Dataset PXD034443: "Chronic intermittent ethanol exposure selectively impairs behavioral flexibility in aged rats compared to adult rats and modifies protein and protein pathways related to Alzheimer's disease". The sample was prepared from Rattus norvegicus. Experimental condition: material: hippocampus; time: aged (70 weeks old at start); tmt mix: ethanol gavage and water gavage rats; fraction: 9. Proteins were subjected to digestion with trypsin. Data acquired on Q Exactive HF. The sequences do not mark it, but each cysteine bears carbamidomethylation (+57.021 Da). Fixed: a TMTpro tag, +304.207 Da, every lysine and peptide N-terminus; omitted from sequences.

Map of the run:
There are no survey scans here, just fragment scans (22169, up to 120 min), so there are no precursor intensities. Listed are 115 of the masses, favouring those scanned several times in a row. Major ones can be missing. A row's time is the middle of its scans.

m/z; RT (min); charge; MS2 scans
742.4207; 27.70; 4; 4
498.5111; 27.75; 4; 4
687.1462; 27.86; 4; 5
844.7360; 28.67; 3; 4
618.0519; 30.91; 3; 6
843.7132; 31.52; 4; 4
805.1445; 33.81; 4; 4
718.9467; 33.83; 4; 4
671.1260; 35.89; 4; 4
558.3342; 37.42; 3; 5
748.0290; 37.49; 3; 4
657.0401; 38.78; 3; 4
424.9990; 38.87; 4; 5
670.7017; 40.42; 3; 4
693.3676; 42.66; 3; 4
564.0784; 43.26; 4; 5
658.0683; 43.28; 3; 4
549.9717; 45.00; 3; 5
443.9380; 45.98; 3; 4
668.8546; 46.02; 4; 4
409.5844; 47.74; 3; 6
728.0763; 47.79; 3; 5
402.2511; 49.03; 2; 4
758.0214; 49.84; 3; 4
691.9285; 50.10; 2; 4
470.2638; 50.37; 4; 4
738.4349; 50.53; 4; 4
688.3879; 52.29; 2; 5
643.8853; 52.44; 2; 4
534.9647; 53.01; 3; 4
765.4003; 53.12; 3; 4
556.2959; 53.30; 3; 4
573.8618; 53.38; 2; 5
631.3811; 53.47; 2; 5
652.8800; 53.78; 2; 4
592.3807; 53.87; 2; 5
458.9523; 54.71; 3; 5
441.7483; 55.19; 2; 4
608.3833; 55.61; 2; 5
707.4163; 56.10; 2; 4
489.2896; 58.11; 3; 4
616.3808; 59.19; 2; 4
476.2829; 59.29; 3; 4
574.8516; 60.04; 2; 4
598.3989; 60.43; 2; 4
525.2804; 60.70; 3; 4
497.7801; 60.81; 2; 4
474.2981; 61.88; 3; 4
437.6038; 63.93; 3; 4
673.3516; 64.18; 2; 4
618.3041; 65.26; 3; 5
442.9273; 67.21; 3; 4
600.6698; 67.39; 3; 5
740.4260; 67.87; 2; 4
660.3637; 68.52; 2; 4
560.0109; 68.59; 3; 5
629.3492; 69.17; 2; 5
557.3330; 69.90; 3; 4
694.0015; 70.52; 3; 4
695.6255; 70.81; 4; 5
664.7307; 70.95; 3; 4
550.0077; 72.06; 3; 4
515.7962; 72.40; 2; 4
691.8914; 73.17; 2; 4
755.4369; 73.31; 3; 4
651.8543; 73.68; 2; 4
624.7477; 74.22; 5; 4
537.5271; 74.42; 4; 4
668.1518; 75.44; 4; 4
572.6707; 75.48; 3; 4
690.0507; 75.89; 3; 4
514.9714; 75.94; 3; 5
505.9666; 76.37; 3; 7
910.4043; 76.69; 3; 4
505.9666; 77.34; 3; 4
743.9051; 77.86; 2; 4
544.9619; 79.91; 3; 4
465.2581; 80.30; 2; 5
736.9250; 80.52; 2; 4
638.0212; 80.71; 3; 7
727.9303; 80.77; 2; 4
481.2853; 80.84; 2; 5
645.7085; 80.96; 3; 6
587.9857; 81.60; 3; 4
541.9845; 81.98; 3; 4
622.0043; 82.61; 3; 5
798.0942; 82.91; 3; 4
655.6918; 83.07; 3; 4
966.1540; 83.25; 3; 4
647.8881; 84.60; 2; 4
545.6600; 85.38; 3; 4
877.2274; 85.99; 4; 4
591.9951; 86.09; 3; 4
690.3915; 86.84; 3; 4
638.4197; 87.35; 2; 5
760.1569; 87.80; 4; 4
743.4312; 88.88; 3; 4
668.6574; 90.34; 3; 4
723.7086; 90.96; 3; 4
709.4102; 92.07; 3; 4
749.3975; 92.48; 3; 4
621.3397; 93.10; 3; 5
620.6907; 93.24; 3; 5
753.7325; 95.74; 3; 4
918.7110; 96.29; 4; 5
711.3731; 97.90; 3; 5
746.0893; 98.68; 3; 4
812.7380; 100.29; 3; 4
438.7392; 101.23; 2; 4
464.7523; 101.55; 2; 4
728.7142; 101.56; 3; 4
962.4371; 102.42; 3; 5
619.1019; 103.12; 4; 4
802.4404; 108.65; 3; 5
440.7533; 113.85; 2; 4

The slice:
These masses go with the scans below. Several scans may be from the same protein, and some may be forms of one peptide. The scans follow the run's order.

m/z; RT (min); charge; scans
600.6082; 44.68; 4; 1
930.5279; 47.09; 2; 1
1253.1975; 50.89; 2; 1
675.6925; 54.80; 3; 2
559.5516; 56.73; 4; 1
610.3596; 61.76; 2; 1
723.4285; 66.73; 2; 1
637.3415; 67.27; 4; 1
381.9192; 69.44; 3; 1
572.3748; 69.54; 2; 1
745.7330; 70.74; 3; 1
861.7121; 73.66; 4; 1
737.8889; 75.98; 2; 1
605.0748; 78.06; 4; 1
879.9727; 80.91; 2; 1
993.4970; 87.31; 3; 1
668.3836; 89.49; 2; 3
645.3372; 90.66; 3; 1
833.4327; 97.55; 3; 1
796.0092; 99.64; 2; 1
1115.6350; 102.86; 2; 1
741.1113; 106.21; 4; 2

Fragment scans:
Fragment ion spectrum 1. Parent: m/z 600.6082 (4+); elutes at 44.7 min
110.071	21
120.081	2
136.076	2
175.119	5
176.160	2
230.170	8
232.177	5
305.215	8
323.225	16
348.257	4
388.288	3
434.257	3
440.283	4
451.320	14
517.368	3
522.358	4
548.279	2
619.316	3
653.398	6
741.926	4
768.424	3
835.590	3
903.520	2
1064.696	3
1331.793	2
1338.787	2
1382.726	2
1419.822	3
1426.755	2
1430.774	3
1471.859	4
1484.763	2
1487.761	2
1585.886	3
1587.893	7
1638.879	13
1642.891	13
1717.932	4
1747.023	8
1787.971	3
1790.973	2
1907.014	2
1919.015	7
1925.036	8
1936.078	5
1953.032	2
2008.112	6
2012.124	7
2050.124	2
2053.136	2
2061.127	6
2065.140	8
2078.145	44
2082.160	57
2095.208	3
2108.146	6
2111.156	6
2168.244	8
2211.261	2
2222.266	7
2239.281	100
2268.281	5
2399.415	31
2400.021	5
Matches:
  EKGKFEDMAK: 0.90
Source protein: High mobility group protein B1 (Hmgb1, P63159)
Fragment annotation:
  120.081 imm(F)
  305.215 whole tag
  434.257 b1
  451.320 y1
  522.358 y2
  653.398 y3
  768.424 y4
  1747.023 b7
  2399.415 prec

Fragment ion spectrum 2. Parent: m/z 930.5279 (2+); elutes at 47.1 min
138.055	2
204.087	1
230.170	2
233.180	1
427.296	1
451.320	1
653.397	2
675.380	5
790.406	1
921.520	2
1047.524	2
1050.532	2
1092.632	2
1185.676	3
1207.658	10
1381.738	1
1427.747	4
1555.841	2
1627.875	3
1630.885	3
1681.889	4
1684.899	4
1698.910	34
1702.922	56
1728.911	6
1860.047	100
Matches:
  GKFEDMAK plus a sodium ion in place of a proton (+21.982 Da), site not determined: 0.40
  anything else: 0.60
Source protein: High mobility group protein B1 (Hmgb1, P63159), if the peptide is right
Fragment annotation:
  451.320 y1
  653.397 y3
  790.406 y4
  921.520 prec-18(2+)
  1207.658 b5
  1860.047 prec

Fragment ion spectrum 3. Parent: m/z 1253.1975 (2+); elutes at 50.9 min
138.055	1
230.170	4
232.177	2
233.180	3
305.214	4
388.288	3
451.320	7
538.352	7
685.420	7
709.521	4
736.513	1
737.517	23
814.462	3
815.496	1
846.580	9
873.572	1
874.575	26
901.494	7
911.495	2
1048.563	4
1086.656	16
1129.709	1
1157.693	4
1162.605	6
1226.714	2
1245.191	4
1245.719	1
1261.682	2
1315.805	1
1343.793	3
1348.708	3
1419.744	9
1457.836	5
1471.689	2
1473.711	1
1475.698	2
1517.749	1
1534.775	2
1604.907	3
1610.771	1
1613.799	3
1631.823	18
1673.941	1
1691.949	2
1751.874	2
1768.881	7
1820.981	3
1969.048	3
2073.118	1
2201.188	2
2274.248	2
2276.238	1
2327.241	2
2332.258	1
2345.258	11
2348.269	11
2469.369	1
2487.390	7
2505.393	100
Matches:
  KHPDASVNFSEFSK: 0.99
Source protein: High mobility group protein B1 (Hmgb1, P63159)
Fragment annotation:
  305.214 whole tag
  451.320 y1
  538.352 y2
  685.420 y3
  709.521 a1
  737.517 b1
  814.462 y4
  846.580 a2
  874.575 b2
  901.494 y5
  1048.563 y6
  1086.656 b4
  1157.693 b5
  1162.605 y7
  1226.714 b6-18
  1261.682 y8
  1315.805 a7
  1343.793 b7
  1348.708 y9
  1419.744 y10
  1457.836 b8
  1517.749 y11-17
  1534.775 y11
  1604.907 b9
  1613.799 y12-18
  1631.823 y12
  1691.949 b10
  1768.881 y13
  1820.981 b11
  2505.393 prec

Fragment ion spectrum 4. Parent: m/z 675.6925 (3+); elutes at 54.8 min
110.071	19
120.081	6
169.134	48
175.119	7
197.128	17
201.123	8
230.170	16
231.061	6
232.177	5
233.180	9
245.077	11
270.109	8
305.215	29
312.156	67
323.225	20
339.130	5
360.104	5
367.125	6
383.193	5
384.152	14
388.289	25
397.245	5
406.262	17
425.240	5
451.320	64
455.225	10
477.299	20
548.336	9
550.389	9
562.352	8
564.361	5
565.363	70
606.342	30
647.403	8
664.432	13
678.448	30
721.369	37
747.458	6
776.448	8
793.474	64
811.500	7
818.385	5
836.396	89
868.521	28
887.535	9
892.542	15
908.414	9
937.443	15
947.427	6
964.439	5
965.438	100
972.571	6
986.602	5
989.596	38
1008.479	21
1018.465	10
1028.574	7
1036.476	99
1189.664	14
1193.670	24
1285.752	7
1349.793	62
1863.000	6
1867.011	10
Matches:
  TAEDDEAPVDLNK: 0.99
Source protein: Phosphatidylinositol 4-phosphate 3-kinase C2 domain-containing subunit alpha (Pik3c2a, D3ZTF6)
Fragment annotation:
  169.134 internal-PV-28
  197.128 internal-PV
  231.061 internal-DD
  245.077 internal-ED
  305.215 whole tag
  312.156 internal-PVD
  360.104 internal-EDD
  383.193 internal-APVD
  397.245 y4(2+)
  406.262 b1
  425.240 internal-PVDL
  451.320 y1
  477.299 b2
  548.336 y2-17
  565.363 y2
  606.342 b3
  678.448 y3
  721.369 b4
  776.448 y4-17
  793.474 y4
  818.385 b5-18
  836.396 b5
  892.542 y5
  937.443 a6
  947.427 b6-18
  965.438 b6
  972.571 y6-17
  989.596 y6
  1008.479 a7
  1018.465 b7-18
  1036.476 b7

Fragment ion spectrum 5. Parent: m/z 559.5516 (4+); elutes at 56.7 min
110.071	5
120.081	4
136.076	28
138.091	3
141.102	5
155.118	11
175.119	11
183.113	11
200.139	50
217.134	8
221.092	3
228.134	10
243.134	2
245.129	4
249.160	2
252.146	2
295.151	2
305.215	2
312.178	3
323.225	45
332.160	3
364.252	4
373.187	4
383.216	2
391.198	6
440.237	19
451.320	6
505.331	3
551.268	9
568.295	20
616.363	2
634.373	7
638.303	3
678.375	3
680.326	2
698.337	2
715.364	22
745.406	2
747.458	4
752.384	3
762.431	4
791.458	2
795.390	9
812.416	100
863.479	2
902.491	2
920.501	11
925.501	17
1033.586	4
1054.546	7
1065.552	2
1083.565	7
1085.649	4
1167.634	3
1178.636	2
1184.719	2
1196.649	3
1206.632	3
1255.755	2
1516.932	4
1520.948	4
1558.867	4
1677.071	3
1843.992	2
Matches:
  NLYGTQSLELPFQGAHR: 0.99
Source protein: Myelin-associated glycoprotein (Mag, P07722)
Fragment annotation:
  110.071 imm(H)
  120.081 imm(F)
  136.076 imm(Y)
  175.119 y1
  217.134 internal-PF-28
  221.092 internal-YG
  243.134 internal-LE
  245.129 internal-PF
  295.151 y2-17
  305.215 whole tag
  312.178 y2
  373.187 internal-PFQ
  383.216 y3
  440.237 y4
  551.268 y5-17
  568.295 y5
  638.303 internal-PFQGAH
  678.375 b3-17
  698.337 y6-17
  715.364 y6
  795.390 y7-17
  812.416 y7
  925.501 y8
  1054.546 y9
  1167.634 y10

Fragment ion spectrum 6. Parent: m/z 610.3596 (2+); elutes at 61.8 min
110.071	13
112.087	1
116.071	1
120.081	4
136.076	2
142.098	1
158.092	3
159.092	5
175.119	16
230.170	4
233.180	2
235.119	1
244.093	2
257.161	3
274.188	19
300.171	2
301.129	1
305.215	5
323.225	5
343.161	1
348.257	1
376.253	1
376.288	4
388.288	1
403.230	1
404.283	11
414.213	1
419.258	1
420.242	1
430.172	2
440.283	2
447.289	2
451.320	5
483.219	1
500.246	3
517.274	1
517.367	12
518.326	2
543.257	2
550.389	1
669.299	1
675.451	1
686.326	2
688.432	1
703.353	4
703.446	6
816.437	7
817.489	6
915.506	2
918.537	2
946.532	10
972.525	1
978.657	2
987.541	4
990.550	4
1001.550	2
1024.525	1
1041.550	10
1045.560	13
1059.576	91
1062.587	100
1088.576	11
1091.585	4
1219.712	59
Matches:
  VLWNEVR: 0.99
Source protein: Centrosomal protein of 97 kDa (Cep97, D4AC95)
Fragment annotation:
  112.087 imm(R-17)
  158.092 y1-17
  159.092 imm(W)
  175.119 y1
  257.161 y2-17
  274.188 y2
  305.215 whole tag
  343.161 internal-NEV
  376.288 a1
  403.230 y3
  404.283 b1
  414.213 internal-LWN
  430.172 internal-WNE
  500.246 y4-17
  517.274 y4
  517.367 b2
  543.257 internal-LWNE
  675.451 a3
  686.326 y5-17
  703.353 y5
  703.446 b3
  816.437 y6
  817.489 b4
  918.537 a5
  946.532 b5
  1219.712 prec

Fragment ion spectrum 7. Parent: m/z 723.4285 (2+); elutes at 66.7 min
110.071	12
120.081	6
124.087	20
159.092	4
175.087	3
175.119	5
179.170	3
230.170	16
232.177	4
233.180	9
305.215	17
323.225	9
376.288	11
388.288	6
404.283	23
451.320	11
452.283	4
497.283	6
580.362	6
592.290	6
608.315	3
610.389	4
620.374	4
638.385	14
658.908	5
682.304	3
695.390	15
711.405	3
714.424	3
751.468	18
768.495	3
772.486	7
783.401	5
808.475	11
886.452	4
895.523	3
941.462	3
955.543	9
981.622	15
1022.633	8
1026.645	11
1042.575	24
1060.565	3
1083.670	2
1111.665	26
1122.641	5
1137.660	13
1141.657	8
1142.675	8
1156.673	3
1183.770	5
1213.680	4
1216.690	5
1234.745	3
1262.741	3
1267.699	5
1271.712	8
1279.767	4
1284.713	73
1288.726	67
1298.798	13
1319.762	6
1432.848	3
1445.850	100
Matches:
  VSFLKDE: 0.99
Source protein: Syntaxin binding protein 3 (Stxbp3, Q99PV2)
Fragment annotation:
  120.081 imm(F)
  305.215 whole tag
  376.288 a1
  404.283 b1
  610.389 a3
  620.374 b3-18
  638.385 b3
  695.390 y3
  714.424 prec-18(2+)
  751.468 b4
  808.475 y4
  955.543 y5
  1042.575 y6
  1183.770 b5
  1298.798 b6
  1445.850 prec

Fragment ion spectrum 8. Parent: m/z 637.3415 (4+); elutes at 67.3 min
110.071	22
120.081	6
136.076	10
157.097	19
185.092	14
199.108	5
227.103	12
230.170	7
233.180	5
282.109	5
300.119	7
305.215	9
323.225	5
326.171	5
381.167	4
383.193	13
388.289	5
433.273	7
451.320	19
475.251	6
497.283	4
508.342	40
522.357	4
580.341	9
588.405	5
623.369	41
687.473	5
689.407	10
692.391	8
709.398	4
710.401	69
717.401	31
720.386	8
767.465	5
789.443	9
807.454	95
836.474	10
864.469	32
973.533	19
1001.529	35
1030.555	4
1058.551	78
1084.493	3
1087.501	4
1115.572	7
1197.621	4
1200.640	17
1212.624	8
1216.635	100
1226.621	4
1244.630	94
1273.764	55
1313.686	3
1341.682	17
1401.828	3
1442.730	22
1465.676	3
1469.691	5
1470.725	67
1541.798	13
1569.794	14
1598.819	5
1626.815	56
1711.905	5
Matches:
  QFHFHGWPEVGIPSDGK: 0.99
Source protein: Receptor-type tyrosine-protein phosphatase alpha (Ptpra, A0A8J8YBN3)
Fragment annotation:
  110.071 imm(H)
  120.081 imm(F)
  157.097 internal-VG
  185.092 internal-PS
  199.108 internal-PE-28
  227.103 internal-PE
  282.109 internal-PSD-18
  300.119 internal-PSD
  305.215 whole tag
  326.171 internal-PEV
  381.167 internal-HGW
  383.193 internal-PEVG
  433.273 b1
  451.320 y1
  508.342 y2
  580.341 b2
  623.369 y3
  689.407 a3
  692.391 y4-18
  710.401 y4
  717.401 b3
  789.443 y5-18
  807.454 y5
  836.474 a4
  864.469 b4
  973.533 a5
  1001.529 b5
  1030.555 a6
  1058.551 b6
  1216.635 a7
  1226.621 b7-18
  1244.630 b7
  1313.686 a8
  1341.682 b8
  1442.730 a9
  1470.725 b9
  1541.798 a10
  1569.794 b10
  1598.819 a11
  1626.815 b11

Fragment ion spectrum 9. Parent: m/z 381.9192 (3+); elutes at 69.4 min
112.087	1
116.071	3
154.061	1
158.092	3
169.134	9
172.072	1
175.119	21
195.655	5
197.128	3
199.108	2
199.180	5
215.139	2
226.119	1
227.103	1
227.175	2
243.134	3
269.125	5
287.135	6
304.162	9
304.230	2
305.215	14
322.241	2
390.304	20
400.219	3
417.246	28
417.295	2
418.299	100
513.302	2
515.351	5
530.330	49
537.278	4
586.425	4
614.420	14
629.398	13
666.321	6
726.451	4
Matches:
  IPVIIER: 0.99
Source protein: Microtubule-associated protein 1 light chain 3 alpha (Map1lc3a, Q6XVN8) (or a close relative)
Fragment annotation:
  112.087 imm(R-17)
  158.092 y1-17
  169.134 internal-PV-28
  175.119 y1
  197.128 internal-PV
  199.180 internal-II-28
  215.139 internal-IE-28
  227.175 internal-II
  243.134 internal-IE
  287.135 y2-17
  304.162 y2
  305.215 whole tag
  390.304 a1
  400.219 y3-17
  417.246 y3
  418.299 b1
  513.302 y4-17
  515.351 b2
  530.330 y4
  586.425 a3
  614.420 b3
  629.398 y5
  726.451 y6

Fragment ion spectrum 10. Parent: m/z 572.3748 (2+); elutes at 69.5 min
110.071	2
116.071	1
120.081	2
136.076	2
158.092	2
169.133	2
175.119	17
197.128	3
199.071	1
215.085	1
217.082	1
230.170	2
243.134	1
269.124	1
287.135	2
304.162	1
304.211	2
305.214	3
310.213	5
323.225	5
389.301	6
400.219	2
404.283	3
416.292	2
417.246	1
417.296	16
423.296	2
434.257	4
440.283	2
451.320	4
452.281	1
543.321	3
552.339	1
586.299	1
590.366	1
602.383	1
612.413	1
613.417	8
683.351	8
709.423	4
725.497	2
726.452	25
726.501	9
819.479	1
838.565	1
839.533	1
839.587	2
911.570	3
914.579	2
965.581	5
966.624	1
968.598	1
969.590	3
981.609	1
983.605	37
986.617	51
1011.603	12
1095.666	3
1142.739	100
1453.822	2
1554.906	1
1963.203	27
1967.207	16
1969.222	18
Same neutral mass as scan 9, at another charge and at about the same time. Recurring here: that scan's y1, y2, y3 and y6.
Matches:
  IPVIIER: 0.90
Source protein: Microtubule-associated protein 1 light chain 3 alpha (Map1lc3a, Q6XVN8) (or a close relative)
Fragment annotation:
  158.092 y1-17
  175.119 y1
  287.135 y2-17
  304.162 y2
  305.214 whole tag
  400.219 y3-17
  417.246 y3
  709.423 y6-17
  726.452 y6

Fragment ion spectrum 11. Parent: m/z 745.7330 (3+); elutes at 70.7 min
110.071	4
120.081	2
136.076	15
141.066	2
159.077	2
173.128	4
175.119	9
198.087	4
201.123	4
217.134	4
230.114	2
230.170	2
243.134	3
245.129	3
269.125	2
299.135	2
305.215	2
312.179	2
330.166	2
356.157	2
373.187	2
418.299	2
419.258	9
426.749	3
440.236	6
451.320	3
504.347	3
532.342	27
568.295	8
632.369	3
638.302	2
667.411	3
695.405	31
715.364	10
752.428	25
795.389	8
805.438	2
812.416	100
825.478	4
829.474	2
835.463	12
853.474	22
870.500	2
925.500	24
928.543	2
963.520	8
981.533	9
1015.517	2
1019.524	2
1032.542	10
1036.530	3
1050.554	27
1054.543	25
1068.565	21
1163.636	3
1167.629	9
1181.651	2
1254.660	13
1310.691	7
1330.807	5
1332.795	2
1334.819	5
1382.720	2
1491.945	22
The same neutral mass as scan 5, in a different charge state, but 14 min later. The peaks in common include scan 5's y2, y4, y5, y6, y7, y8, y9 and y10.
Matches:
  NLYGTQSLELPFQGAHR: 0.99
Source protein: Myelin-associated glycoprotein (Mag, P07722)
Fragment annotation:
  110.071 imm(H)
  120.081 imm(F)
  136.076 imm(Y)
  141.066 internal-GT-18
  159.077 internal-GT
  173.128 internal-SL-28
  175.119 y1
  201.123 internal-SL
  217.134 internal-PF-28
  230.114 internal-TQ
  243.134 internal-LE
  245.129 internal-PF
  305.215 whole tag
  312.179 y2
  330.166 internal-SLE
  373.187 internal-PFQ
  419.258 b1
  440.236 y4
  504.347 a2
  532.342 b2
  568.295 y5
  638.302 internal-PFQGAH
  667.411 a3
  695.405 b3
  715.364 y6
  752.428 b4
  795.389 y7-17
  812.416 y7
  825.478 a5
  835.463 b5-18
  853.474 b5
  925.500 y8
  963.520 b6-18
  981.533 b6
  1036.530 y9-18
  1050.554 b7-18
  1054.543 y9
  1068.565 b7
  1163.636 b8-18
  1167.629 y10
  1181.651 b8
  1254.660 y11
  1310.691 b9
  1382.720 y12

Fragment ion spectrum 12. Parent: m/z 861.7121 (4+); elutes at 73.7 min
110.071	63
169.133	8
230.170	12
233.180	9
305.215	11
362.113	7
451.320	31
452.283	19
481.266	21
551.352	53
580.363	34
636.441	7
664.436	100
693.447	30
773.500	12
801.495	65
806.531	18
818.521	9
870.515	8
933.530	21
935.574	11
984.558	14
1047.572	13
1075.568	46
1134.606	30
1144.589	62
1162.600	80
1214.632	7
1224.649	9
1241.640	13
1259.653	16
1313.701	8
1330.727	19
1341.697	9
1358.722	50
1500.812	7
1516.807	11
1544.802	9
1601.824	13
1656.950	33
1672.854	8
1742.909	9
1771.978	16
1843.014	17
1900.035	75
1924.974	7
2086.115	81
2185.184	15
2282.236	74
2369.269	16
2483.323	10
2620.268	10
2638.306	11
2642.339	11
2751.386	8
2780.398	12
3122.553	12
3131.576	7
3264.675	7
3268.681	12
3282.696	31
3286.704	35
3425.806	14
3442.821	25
Matches:
  FVIHCNSPVWGADKCEELLEK: 0.99
Source protein: Core histone macro-H2A.1 (Macroh2a1, Q02874)
Fragment annotation:
  110.071 imm(H)
  305.215 whole tag
  362.113 internal-CNS
  451.320 y1
  452.283 b1
  481.266 b5(2+)
  551.352 b2
  580.363 y2
  636.441 a3
  664.436 b3
  693.447 y3
  773.500 a4
  801.495 b4
  806.531 y4
  935.574 y5
  1047.572 a6
  1075.568 b6
  1134.606 a7
  1144.589 b7-18
  1162.600 b7
  1224.649 y7
  1241.640 b8-18
  1259.653 b8
  1330.727 a9
  1341.697 b9-17
  1358.722 b9
  1516.807 a10
  1544.802 b10
  1601.824 b11
  1656.950 y8
  1672.854 b12
  1771.978 y9
  1843.014 y10
  1900.035 y11
  2086.115 y12
  2185.184 y13
  2282.236 y14
  2369.269 y15
  2483.323 y16
  2638.306 b17
  2751.386 b18
  2780.398 y18

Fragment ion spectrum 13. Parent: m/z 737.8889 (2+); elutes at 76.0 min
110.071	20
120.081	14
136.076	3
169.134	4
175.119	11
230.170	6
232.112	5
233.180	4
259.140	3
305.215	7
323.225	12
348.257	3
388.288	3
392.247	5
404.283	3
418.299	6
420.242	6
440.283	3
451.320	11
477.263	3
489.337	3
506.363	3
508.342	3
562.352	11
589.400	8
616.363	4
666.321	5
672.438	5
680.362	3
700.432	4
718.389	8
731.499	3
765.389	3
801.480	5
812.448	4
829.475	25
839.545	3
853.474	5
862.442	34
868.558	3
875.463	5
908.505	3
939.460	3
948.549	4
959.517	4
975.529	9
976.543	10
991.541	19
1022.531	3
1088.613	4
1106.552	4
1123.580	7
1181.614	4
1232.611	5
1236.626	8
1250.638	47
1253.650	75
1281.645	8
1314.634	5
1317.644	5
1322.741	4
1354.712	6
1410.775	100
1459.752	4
Matches:
  DM(ox)IMQFITR: 0.90
Source protein: Dynamin-3 (Dnm3, Q08877)
Fragment annotation:
  120.081 imm(F)
  175.119 y1
  259.140 y2-17
  305.215 whole tag
  392.247 a1
  420.242 b1
  616.363 b3-64
  680.362 b3
  875.463 b5-64
  908.505 y7
  939.460 b5
  991.541 y8-64
  1022.531 b6-64

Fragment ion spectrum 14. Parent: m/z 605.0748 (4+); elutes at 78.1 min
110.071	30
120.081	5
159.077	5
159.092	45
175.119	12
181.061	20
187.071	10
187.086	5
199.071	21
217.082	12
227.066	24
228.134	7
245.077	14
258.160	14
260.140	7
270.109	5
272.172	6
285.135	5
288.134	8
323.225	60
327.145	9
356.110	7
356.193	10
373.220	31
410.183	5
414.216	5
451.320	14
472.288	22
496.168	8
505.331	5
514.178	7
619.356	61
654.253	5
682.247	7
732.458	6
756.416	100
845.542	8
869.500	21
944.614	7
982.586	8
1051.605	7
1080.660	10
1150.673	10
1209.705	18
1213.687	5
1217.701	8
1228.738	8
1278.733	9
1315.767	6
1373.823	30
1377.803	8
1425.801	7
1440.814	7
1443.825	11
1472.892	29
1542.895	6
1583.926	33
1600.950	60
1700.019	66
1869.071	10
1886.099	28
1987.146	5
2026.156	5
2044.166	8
Matches:
  EDEGTWVQVSLLHFVPTR: 0.90
Source protein: Myelin-associated glycoprotein (Mag, P07722)
Fragment annotation:
  110.071 imm(H)
  120.081 imm(F)
  159.092 imm(W)
  175.119 y1
  228.134 y4-17(2+)
  356.193 y3-17
  373.220 y3
  414.216 internal-WVQ
  472.288 y4
  619.356 y5
  756.416 y6
  869.500 y7
  982.586 y8
  1051.605 y9-18
  1150.673 y10-18
  1278.733 y11-18
  1377.803 y12-18

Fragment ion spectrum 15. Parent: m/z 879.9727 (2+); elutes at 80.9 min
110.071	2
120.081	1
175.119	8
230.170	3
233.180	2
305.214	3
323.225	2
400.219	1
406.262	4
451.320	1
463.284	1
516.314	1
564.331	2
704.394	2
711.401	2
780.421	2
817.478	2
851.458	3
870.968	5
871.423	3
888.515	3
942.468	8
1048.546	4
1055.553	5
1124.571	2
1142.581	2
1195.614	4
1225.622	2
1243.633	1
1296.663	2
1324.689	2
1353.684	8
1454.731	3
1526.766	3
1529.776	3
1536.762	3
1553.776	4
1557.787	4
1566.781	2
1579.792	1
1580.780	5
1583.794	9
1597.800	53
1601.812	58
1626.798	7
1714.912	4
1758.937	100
Matches:
  TGTFCALSTVLER: 0.99
Source protein: Receptor-type tyrosine-protein phosphatase alpha (Ptpra, A0A8J8YBN3)
Fragment annotation:
  120.081 imm(F)
  175.119 y1
  305.214 whole tag
  400.219 y3-17
  406.262 b1
  463.284 b2
  516.314 y4
  564.331 b3
  704.394 y6
  711.401 b4
  817.478 y7
  870.968 prec-18(2+)
  871.423 b5
  888.515 y8
  942.468 b6
  1048.546 y9
  1055.553 b7
  1124.571 b8-18
  1142.581 b8
  1195.614 y10
  1225.622 b9-18
  1243.633 b9
  1296.663 y11
  1324.689 b10-18
  1353.684 y12
  1758.937 prec

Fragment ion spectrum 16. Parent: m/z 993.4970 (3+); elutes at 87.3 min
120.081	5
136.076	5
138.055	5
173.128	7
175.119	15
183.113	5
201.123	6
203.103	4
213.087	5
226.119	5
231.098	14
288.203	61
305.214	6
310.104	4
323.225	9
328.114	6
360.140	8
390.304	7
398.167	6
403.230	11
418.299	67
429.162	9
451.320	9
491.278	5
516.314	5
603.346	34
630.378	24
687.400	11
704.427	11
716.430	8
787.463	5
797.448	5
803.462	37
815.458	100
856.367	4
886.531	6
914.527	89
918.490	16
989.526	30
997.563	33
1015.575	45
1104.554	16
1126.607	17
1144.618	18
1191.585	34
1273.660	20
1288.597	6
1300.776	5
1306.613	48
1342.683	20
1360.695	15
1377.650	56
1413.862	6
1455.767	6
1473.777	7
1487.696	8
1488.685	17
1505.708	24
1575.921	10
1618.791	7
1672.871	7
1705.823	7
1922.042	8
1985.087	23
Matches:
  LPDGQVTEESLQADSDADSISLDLR: 0.99
Source protein: Out at first protein homolog (Oaf, Q6AYE5)
Fragment annotation:
  173.128 internal-VT-28
  175.119 y1
  183.113 internal-VT-18
  201.123 internal-VT
  203.103 internal-TE-28
  213.087 internal-PD
  231.098 internal-TE
  288.203 y2
  305.214 whole tag
  360.140 internal-TEE
  390.304 a1
  398.167 internal-PDGQ
  403.230 y3
  418.299 b1
  516.314 y4
  603.346 y5
  630.378 b3
  687.400 b4
  716.430 y6
  787.463 a5
  797.448 b5-18
  803.462 y7
  815.458 b5
  886.531 a6
  914.527 b6
  918.490 y8
  989.526 y9
  997.563 b7-18
  1015.575 b7
  1104.554 y10
  1126.607 b8-18
  1144.618 b8
  1191.585 y11
  1273.660 b9
  1288.597 y12-18
  1306.613 y12
  1342.683 b10-18
  1360.695 b10
  1377.650 y13
  1455.767 b11-18
  1473.777 b11
  1487.696 y14-18
  1488.685 y14-17
  1505.708 y14
  1618.791 y15
  1672.871 b13
  1705.823 y16

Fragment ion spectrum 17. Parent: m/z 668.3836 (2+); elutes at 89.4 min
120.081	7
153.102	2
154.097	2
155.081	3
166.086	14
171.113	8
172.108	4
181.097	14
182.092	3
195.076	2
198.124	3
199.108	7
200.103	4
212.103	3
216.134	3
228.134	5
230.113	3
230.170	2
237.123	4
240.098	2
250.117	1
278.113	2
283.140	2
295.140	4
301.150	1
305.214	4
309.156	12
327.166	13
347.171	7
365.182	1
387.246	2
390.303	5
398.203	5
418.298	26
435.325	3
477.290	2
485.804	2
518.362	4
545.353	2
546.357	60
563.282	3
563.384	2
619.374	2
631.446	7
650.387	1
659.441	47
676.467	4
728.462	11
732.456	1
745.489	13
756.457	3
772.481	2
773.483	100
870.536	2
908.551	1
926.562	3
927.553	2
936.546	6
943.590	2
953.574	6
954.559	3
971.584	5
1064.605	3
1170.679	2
Matches:
  LQLNPTQAF: 0.99
Source protein: Microtubule-associated protein 1 light chain 3 alpha (Map1lc3a, Q6XVN8)
Fragment annotation:
  120.081 imm(F)
  166.086 y1
  171.113 internal-PT-28
  172.108 internal-QA-28
  181.097 internal-PT-18
  199.108 internal-PT
  200.103 internal-QA
  212.103 internal-NP
  228.134 internal-LN
  230.113 internal-TQ
  237.123 y2
  283.140 internal-TQA-18
  301.150 internal-TQA
  305.214 whole tag
  309.156 internal-PTQ-18
  327.166 internal-PTQ
  347.171 y3-18
  365.182 y3
  390.303 a1
  398.203 internal-PTQA
  418.298 b1
  518.362 a2
  546.357 b2
  563.282 y5
  631.446 a3
  659.441 b3
  745.489 a4
  756.457 b4-17
  773.483 b4
  870.536 b5
  943.590 a6
  953.574 b6-18
  954.559 b6-17
  971.584 b6
  1170.679 b8

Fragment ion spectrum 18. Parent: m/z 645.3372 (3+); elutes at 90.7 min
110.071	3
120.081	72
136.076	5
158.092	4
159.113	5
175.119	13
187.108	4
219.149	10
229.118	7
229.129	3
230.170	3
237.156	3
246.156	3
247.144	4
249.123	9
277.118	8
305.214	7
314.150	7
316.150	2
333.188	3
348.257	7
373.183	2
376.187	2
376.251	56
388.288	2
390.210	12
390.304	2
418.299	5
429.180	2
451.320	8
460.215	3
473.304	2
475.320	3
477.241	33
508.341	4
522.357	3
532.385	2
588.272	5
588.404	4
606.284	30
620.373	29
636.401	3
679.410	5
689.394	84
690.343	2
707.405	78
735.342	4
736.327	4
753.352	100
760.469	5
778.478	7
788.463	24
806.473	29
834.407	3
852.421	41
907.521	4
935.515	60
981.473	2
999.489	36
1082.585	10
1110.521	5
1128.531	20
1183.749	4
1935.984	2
Matches:
  APFSVEFVFESGSAR: 0.99
Source protein: Mannosyl-oligosaccharide glucosidase (Mogs, O88941)
Fragment annotation:
  120.081 imm(F)
  158.092 y1-17
  159.113 internal-SV-28
  175.119 y1
  187.108 internal-SV
  219.149 internal-FV-28
  229.118 internal-VE
  229.129 y2-17
  246.156 y2
  247.144 internal-FV
  249.123 internal-EF-28
  277.118 internal-EF
  305.214 whole tag
  316.150 internal-SVE
  333.188 y3
  348.257 a1
  373.183 y4-17
  376.187 internal-VEF
  376.251 b1
  390.210 y4
  460.215 y5-17
  473.304 b2
  477.241 y5
  588.272 y6-18
  606.284 y6
  620.373 b3
  679.410 a4
  689.394 b4-18
  707.405 b4
  735.342 y7-18
  736.327 y7-17
  753.352 y7
  778.478 a5
  788.463 b5-18
  806.473 b5
  834.407 y8-18
  852.421 y8
  907.521 a6
  935.515 b6
  981.473 y9-18
  999.489 y9
  1082.585 b7
  1110.521 y10-18
  1128.531 y10

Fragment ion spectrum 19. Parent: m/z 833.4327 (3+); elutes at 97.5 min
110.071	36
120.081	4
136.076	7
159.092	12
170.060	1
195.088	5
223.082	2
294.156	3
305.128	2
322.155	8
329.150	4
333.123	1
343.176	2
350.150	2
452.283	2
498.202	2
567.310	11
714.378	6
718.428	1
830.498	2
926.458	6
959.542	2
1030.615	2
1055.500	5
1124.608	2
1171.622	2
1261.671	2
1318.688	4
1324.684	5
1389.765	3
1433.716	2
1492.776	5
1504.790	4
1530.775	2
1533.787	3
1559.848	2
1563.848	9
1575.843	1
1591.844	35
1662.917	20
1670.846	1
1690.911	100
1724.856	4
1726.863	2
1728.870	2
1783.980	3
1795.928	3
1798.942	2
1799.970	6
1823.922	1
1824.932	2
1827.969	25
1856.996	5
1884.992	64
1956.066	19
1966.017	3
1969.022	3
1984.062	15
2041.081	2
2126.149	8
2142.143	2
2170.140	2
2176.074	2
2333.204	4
Matches:
  FDFPDELRPAVVHGVWYF: 0.99
Source protein: Myelin-associated glycoprotein (Mag, P07722)
Fragment annotation:
  110.071 imm(H)
  120.081 imm(F)
  136.076 imm(Y)
  159.092 imm(W)
  195.088 internal-HG
  294.156 internal-VHG
  322.155 internal-WY-28
  329.150 y2
  343.176 internal-GVW
  350.150 internal-WY
  452.283 b1
  567.310 b2
  714.378 b3
  926.458 b5
  1055.500 b6
  1324.684 b8
  1492.776 b10
  1563.848 a11
  1591.844 b11
  1662.917 a12
  1670.846 y14-17
  1690.911 b12
  1799.970 a13
  1827.969 b13
  1856.996 a14
  1884.992 b14
  1956.066 a15
  1984.062 b15
  2142.143 a16
  2170.140 b16
  2333.204 b17

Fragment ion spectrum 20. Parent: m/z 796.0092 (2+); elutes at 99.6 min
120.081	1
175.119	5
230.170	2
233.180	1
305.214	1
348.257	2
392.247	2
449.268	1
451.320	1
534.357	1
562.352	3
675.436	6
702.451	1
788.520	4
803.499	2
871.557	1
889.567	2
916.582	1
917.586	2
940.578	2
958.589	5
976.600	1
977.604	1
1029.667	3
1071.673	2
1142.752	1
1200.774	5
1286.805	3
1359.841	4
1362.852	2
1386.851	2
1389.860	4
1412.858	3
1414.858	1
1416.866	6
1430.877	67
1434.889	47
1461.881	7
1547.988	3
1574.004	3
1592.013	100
Matches:
  SGLLLTSILTLR: 0.90
Source protein: Myelin-associated glycoprotein (Mag, P07722)
Fragment annotation:
  175.119 y1
  305.214 whole tag
  392.247 b1
  449.268 b2
  534.357 a3
  562.352 b3
  675.436 b4
  702.451 y6
  788.520 b5
  803.499 y7
  871.557 b6-18
  889.567 b6
  916.582 y8
  958.589 b7-18
  976.600 b7
  977.604 b7 13C
  1029.667 y9
  1071.673 b8-18
  1142.752 y10

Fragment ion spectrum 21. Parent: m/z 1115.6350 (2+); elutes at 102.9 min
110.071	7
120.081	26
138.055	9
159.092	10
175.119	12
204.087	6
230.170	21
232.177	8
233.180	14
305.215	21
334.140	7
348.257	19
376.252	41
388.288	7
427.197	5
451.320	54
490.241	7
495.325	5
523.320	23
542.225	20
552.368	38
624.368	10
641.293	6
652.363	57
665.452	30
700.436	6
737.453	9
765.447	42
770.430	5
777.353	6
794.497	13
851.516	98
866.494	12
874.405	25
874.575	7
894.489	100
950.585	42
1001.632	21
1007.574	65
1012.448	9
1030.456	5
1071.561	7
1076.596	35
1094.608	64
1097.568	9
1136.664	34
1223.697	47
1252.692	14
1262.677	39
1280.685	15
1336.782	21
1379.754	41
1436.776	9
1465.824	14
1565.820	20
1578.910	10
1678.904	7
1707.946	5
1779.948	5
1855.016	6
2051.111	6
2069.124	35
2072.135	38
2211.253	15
Matches:
  AFELELSWVGELTK: 0.99
Source protein: Proteasome subunit alpha type-3 (Psma3, P18422)
Fragment annotation:
  120.081 imm(F)
  159.092 imm(W)
  305.215 whole tag
  348.257 a1
  376.252 b1
  451.320 y1
  495.325 a2
  523.320 b2
  552.368 y2
  624.368 a3
  652.363 b3
  665.452 y3
  737.453 a4
  765.447 b4
  794.497 y4
  851.516 y5
  866.494 a5
  894.489 b5
  950.585 y6
  1007.574 b6
  1076.596 b7-18
  1094.608 b7
  1136.664 y7
  1223.697 y8
  1252.692 a8
  1262.677 b8-18
  1280.685 b8
  1336.782 y9
  1379.754 b9
  1436.776 b10
  1465.824 y10
  1565.820 b11
  1578.910 y11
  1678.904 b12
  1707.946 y12
  1779.948 b13
  1855.016 y13

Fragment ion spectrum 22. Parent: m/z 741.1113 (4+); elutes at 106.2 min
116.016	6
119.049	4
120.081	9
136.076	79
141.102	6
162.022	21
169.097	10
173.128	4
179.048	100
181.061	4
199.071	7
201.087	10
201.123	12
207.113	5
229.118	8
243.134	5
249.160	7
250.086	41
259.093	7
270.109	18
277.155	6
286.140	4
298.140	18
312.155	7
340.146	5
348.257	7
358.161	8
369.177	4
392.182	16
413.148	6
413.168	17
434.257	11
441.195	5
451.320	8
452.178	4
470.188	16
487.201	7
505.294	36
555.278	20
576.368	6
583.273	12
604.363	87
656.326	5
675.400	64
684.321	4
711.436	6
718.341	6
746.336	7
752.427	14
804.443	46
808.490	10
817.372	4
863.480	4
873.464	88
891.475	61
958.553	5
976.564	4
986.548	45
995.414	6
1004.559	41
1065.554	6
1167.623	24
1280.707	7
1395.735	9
Matches:
  EAVAESLYLDLEEVTPAEDGIYAC: 0.99
Source protein: Myelin-associated glycoprotein (Mag, P07722)
Fragment annotation:
  136.076 imm(Y)
  141.102 internal-PA-28
  169.097 internal-PA
  173.128 internal-SL-28
  179.048 y1
  201.087 internal-AE
  201.123 internal-SL
  229.118 internal-LD
  243.134 internal-LE
  249.160 internal-LY-28
  250.086 y2
  259.093 internal-EE
  277.155 internal-LY
  286.140 internal-DGI
  298.140 internal-PAE
  358.161 internal-DLE
  392.182 internal-YLD
  413.148 y3
  413.168 internal-PAED
  434.257 b1
  470.188 internal-PAEDG
  487.201 internal-DLEE
  505.294 b2
  576.368 a3
  583.273 internal-PAEDGI
  604.363 b3
  675.400 b4
  804.443 b5
  863.480 a6
  873.464 b6-18
  891.475 b6
  976.564 a7
  986.548 b7-18
  995.414 y9
  1004.559 b7
  1167.623 b8
  1280.707 b9
  1395.735 b10

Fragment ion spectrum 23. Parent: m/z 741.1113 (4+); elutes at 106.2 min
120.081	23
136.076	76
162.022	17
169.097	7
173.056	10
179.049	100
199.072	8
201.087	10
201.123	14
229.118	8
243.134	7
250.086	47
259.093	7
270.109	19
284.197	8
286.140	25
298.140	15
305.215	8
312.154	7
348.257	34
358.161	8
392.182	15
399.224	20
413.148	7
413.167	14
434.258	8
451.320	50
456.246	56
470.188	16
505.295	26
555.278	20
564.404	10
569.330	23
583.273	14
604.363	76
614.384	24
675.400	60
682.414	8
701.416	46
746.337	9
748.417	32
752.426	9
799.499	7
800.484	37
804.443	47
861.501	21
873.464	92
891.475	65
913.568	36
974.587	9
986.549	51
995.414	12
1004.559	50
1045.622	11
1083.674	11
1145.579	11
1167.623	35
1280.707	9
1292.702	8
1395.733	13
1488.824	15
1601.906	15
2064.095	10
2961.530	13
The same precursor as scan 22 and at about the same time. Shared peaks include that scan's b7, b8, b9, b10, y1, y2, y3 and y9.
Matches:
  EAVAESLYLDLEEVTPAEDGIYAC: 0.99
Source protein: Myelin-associated glycoprotein (Mag, P07722)
Fragment annotation:
  136.076 imm(Y)
  169.097 internal-PA
  173.056 internal-DG
  179.049 y1
  201.087 internal-AE
  201.123 internal-SL
  229.118 internal-LD
  243.134 internal-LE
  250.086 y2
  259.093 internal-EE
  286.140 internal-DGI
  298.140 internal-PAE
  305.215 whole tag
  358.161 internal-DLE
  392.182 internal-YLD
  413.148 y3
  413.167 internal-PAED
  434.258 b1
  470.188 internal-PAEDG
  505.295 b2
  583.273 internal-PAEDGI
  604.363 b3
  675.400 b4
  804.443 b5
  873.464 b6-18
  891.475 b6
  986.549 b7-18
  995.414 y9
  1004.559 b7
  1167.623 b8
  1280.707 b9
  1395.733 b10

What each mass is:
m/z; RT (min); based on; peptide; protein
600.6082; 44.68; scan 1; EKGKFEDMAK; Hmgb1
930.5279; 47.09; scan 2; GKFEDMAK and a sodium ion in place of a proton (+21.982 Da), position not fixed by the fragments (only a guess); Hmgb1, if the peptide is right
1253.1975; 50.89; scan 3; KHPDASVNFSEFSK; Hmgb1
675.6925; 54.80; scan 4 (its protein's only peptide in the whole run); TAEDDEAPVDLNK; Pik3c2a (rests on one peptide)
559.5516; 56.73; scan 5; NLYGTQSLELPFQGAHR; Mag
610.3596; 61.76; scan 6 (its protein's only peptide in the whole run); VLWNEVR; Cep97 (rests on one peptide)
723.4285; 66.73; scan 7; VSFLKDE; Stxbp3
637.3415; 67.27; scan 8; QFHFHGWPEVGIPSDGK; Ptpra
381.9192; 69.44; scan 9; IPVIIER; Map1lc3a (or a close relative)
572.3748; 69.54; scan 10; IPVIIER; Map1lc3a (or a close relative)
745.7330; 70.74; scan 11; NLYGTQSLELPFQGAHR; Mag
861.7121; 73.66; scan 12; FVIHCNSPVWGADKCEELLEK; Macroh2a1
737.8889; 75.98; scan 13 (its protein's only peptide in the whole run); DM(ox)IMQFITR; Dnm3 (rests on one peptide)
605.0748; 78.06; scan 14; EDEGTWVQVSLLHFVPTR; Mag
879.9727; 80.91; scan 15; TGTFCALSTVLER; Ptpra
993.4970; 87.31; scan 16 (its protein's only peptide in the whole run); LPDGQVTEESLQADSDADSISLDLR; Oaf (rests on one peptide)
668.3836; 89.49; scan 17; LQLNPTQAF; Map1lc3a
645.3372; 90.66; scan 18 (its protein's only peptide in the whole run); APFSVEFVFESGSAR; Mogs (rests on one peptide)
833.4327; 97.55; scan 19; FDFPDELRPAVVHGVWYF; Mag
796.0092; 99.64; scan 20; SGLLLTSILTLR; Mag
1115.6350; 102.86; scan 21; AFELELSWVGELTK; Psma3
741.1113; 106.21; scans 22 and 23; EAVAESLYLDLEEVTPAEDGIYAC; Mag

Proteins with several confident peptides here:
- Scans 1 and 3: 2 peptides of High mobility group protein B1 (Hmgb1, P63159). These scans cover residues 30-43 and 56-65 of its 215 residues. Scan 2 may belong here too.
- Scans 5, 11, 14, 19, 20, 22 and 23: 5 peptides of Myelin-associated glycoprotein (Mag, P07722). These scans cover residues 44-61, 191-208, 282-305, 466-477 and 492-508 of its 626 residues.
- Scans 8 and 15: 2 peptides of Receptor-type tyrosine-protein phosphatase alpha (Ptpra, A0A8J8YBN3). These scans cover residues 716-732 and 764-776 of its 827 residues.
- Scans 9, 10 and 17: 2 peptides of Microtubule-associated protein 1 light chain 3 alpha (Map1lc3a, Q6XVN8). These scans cover residues 31-37 and 71-79 of its 121 residues. 1 of the peptides could also come from a close relative.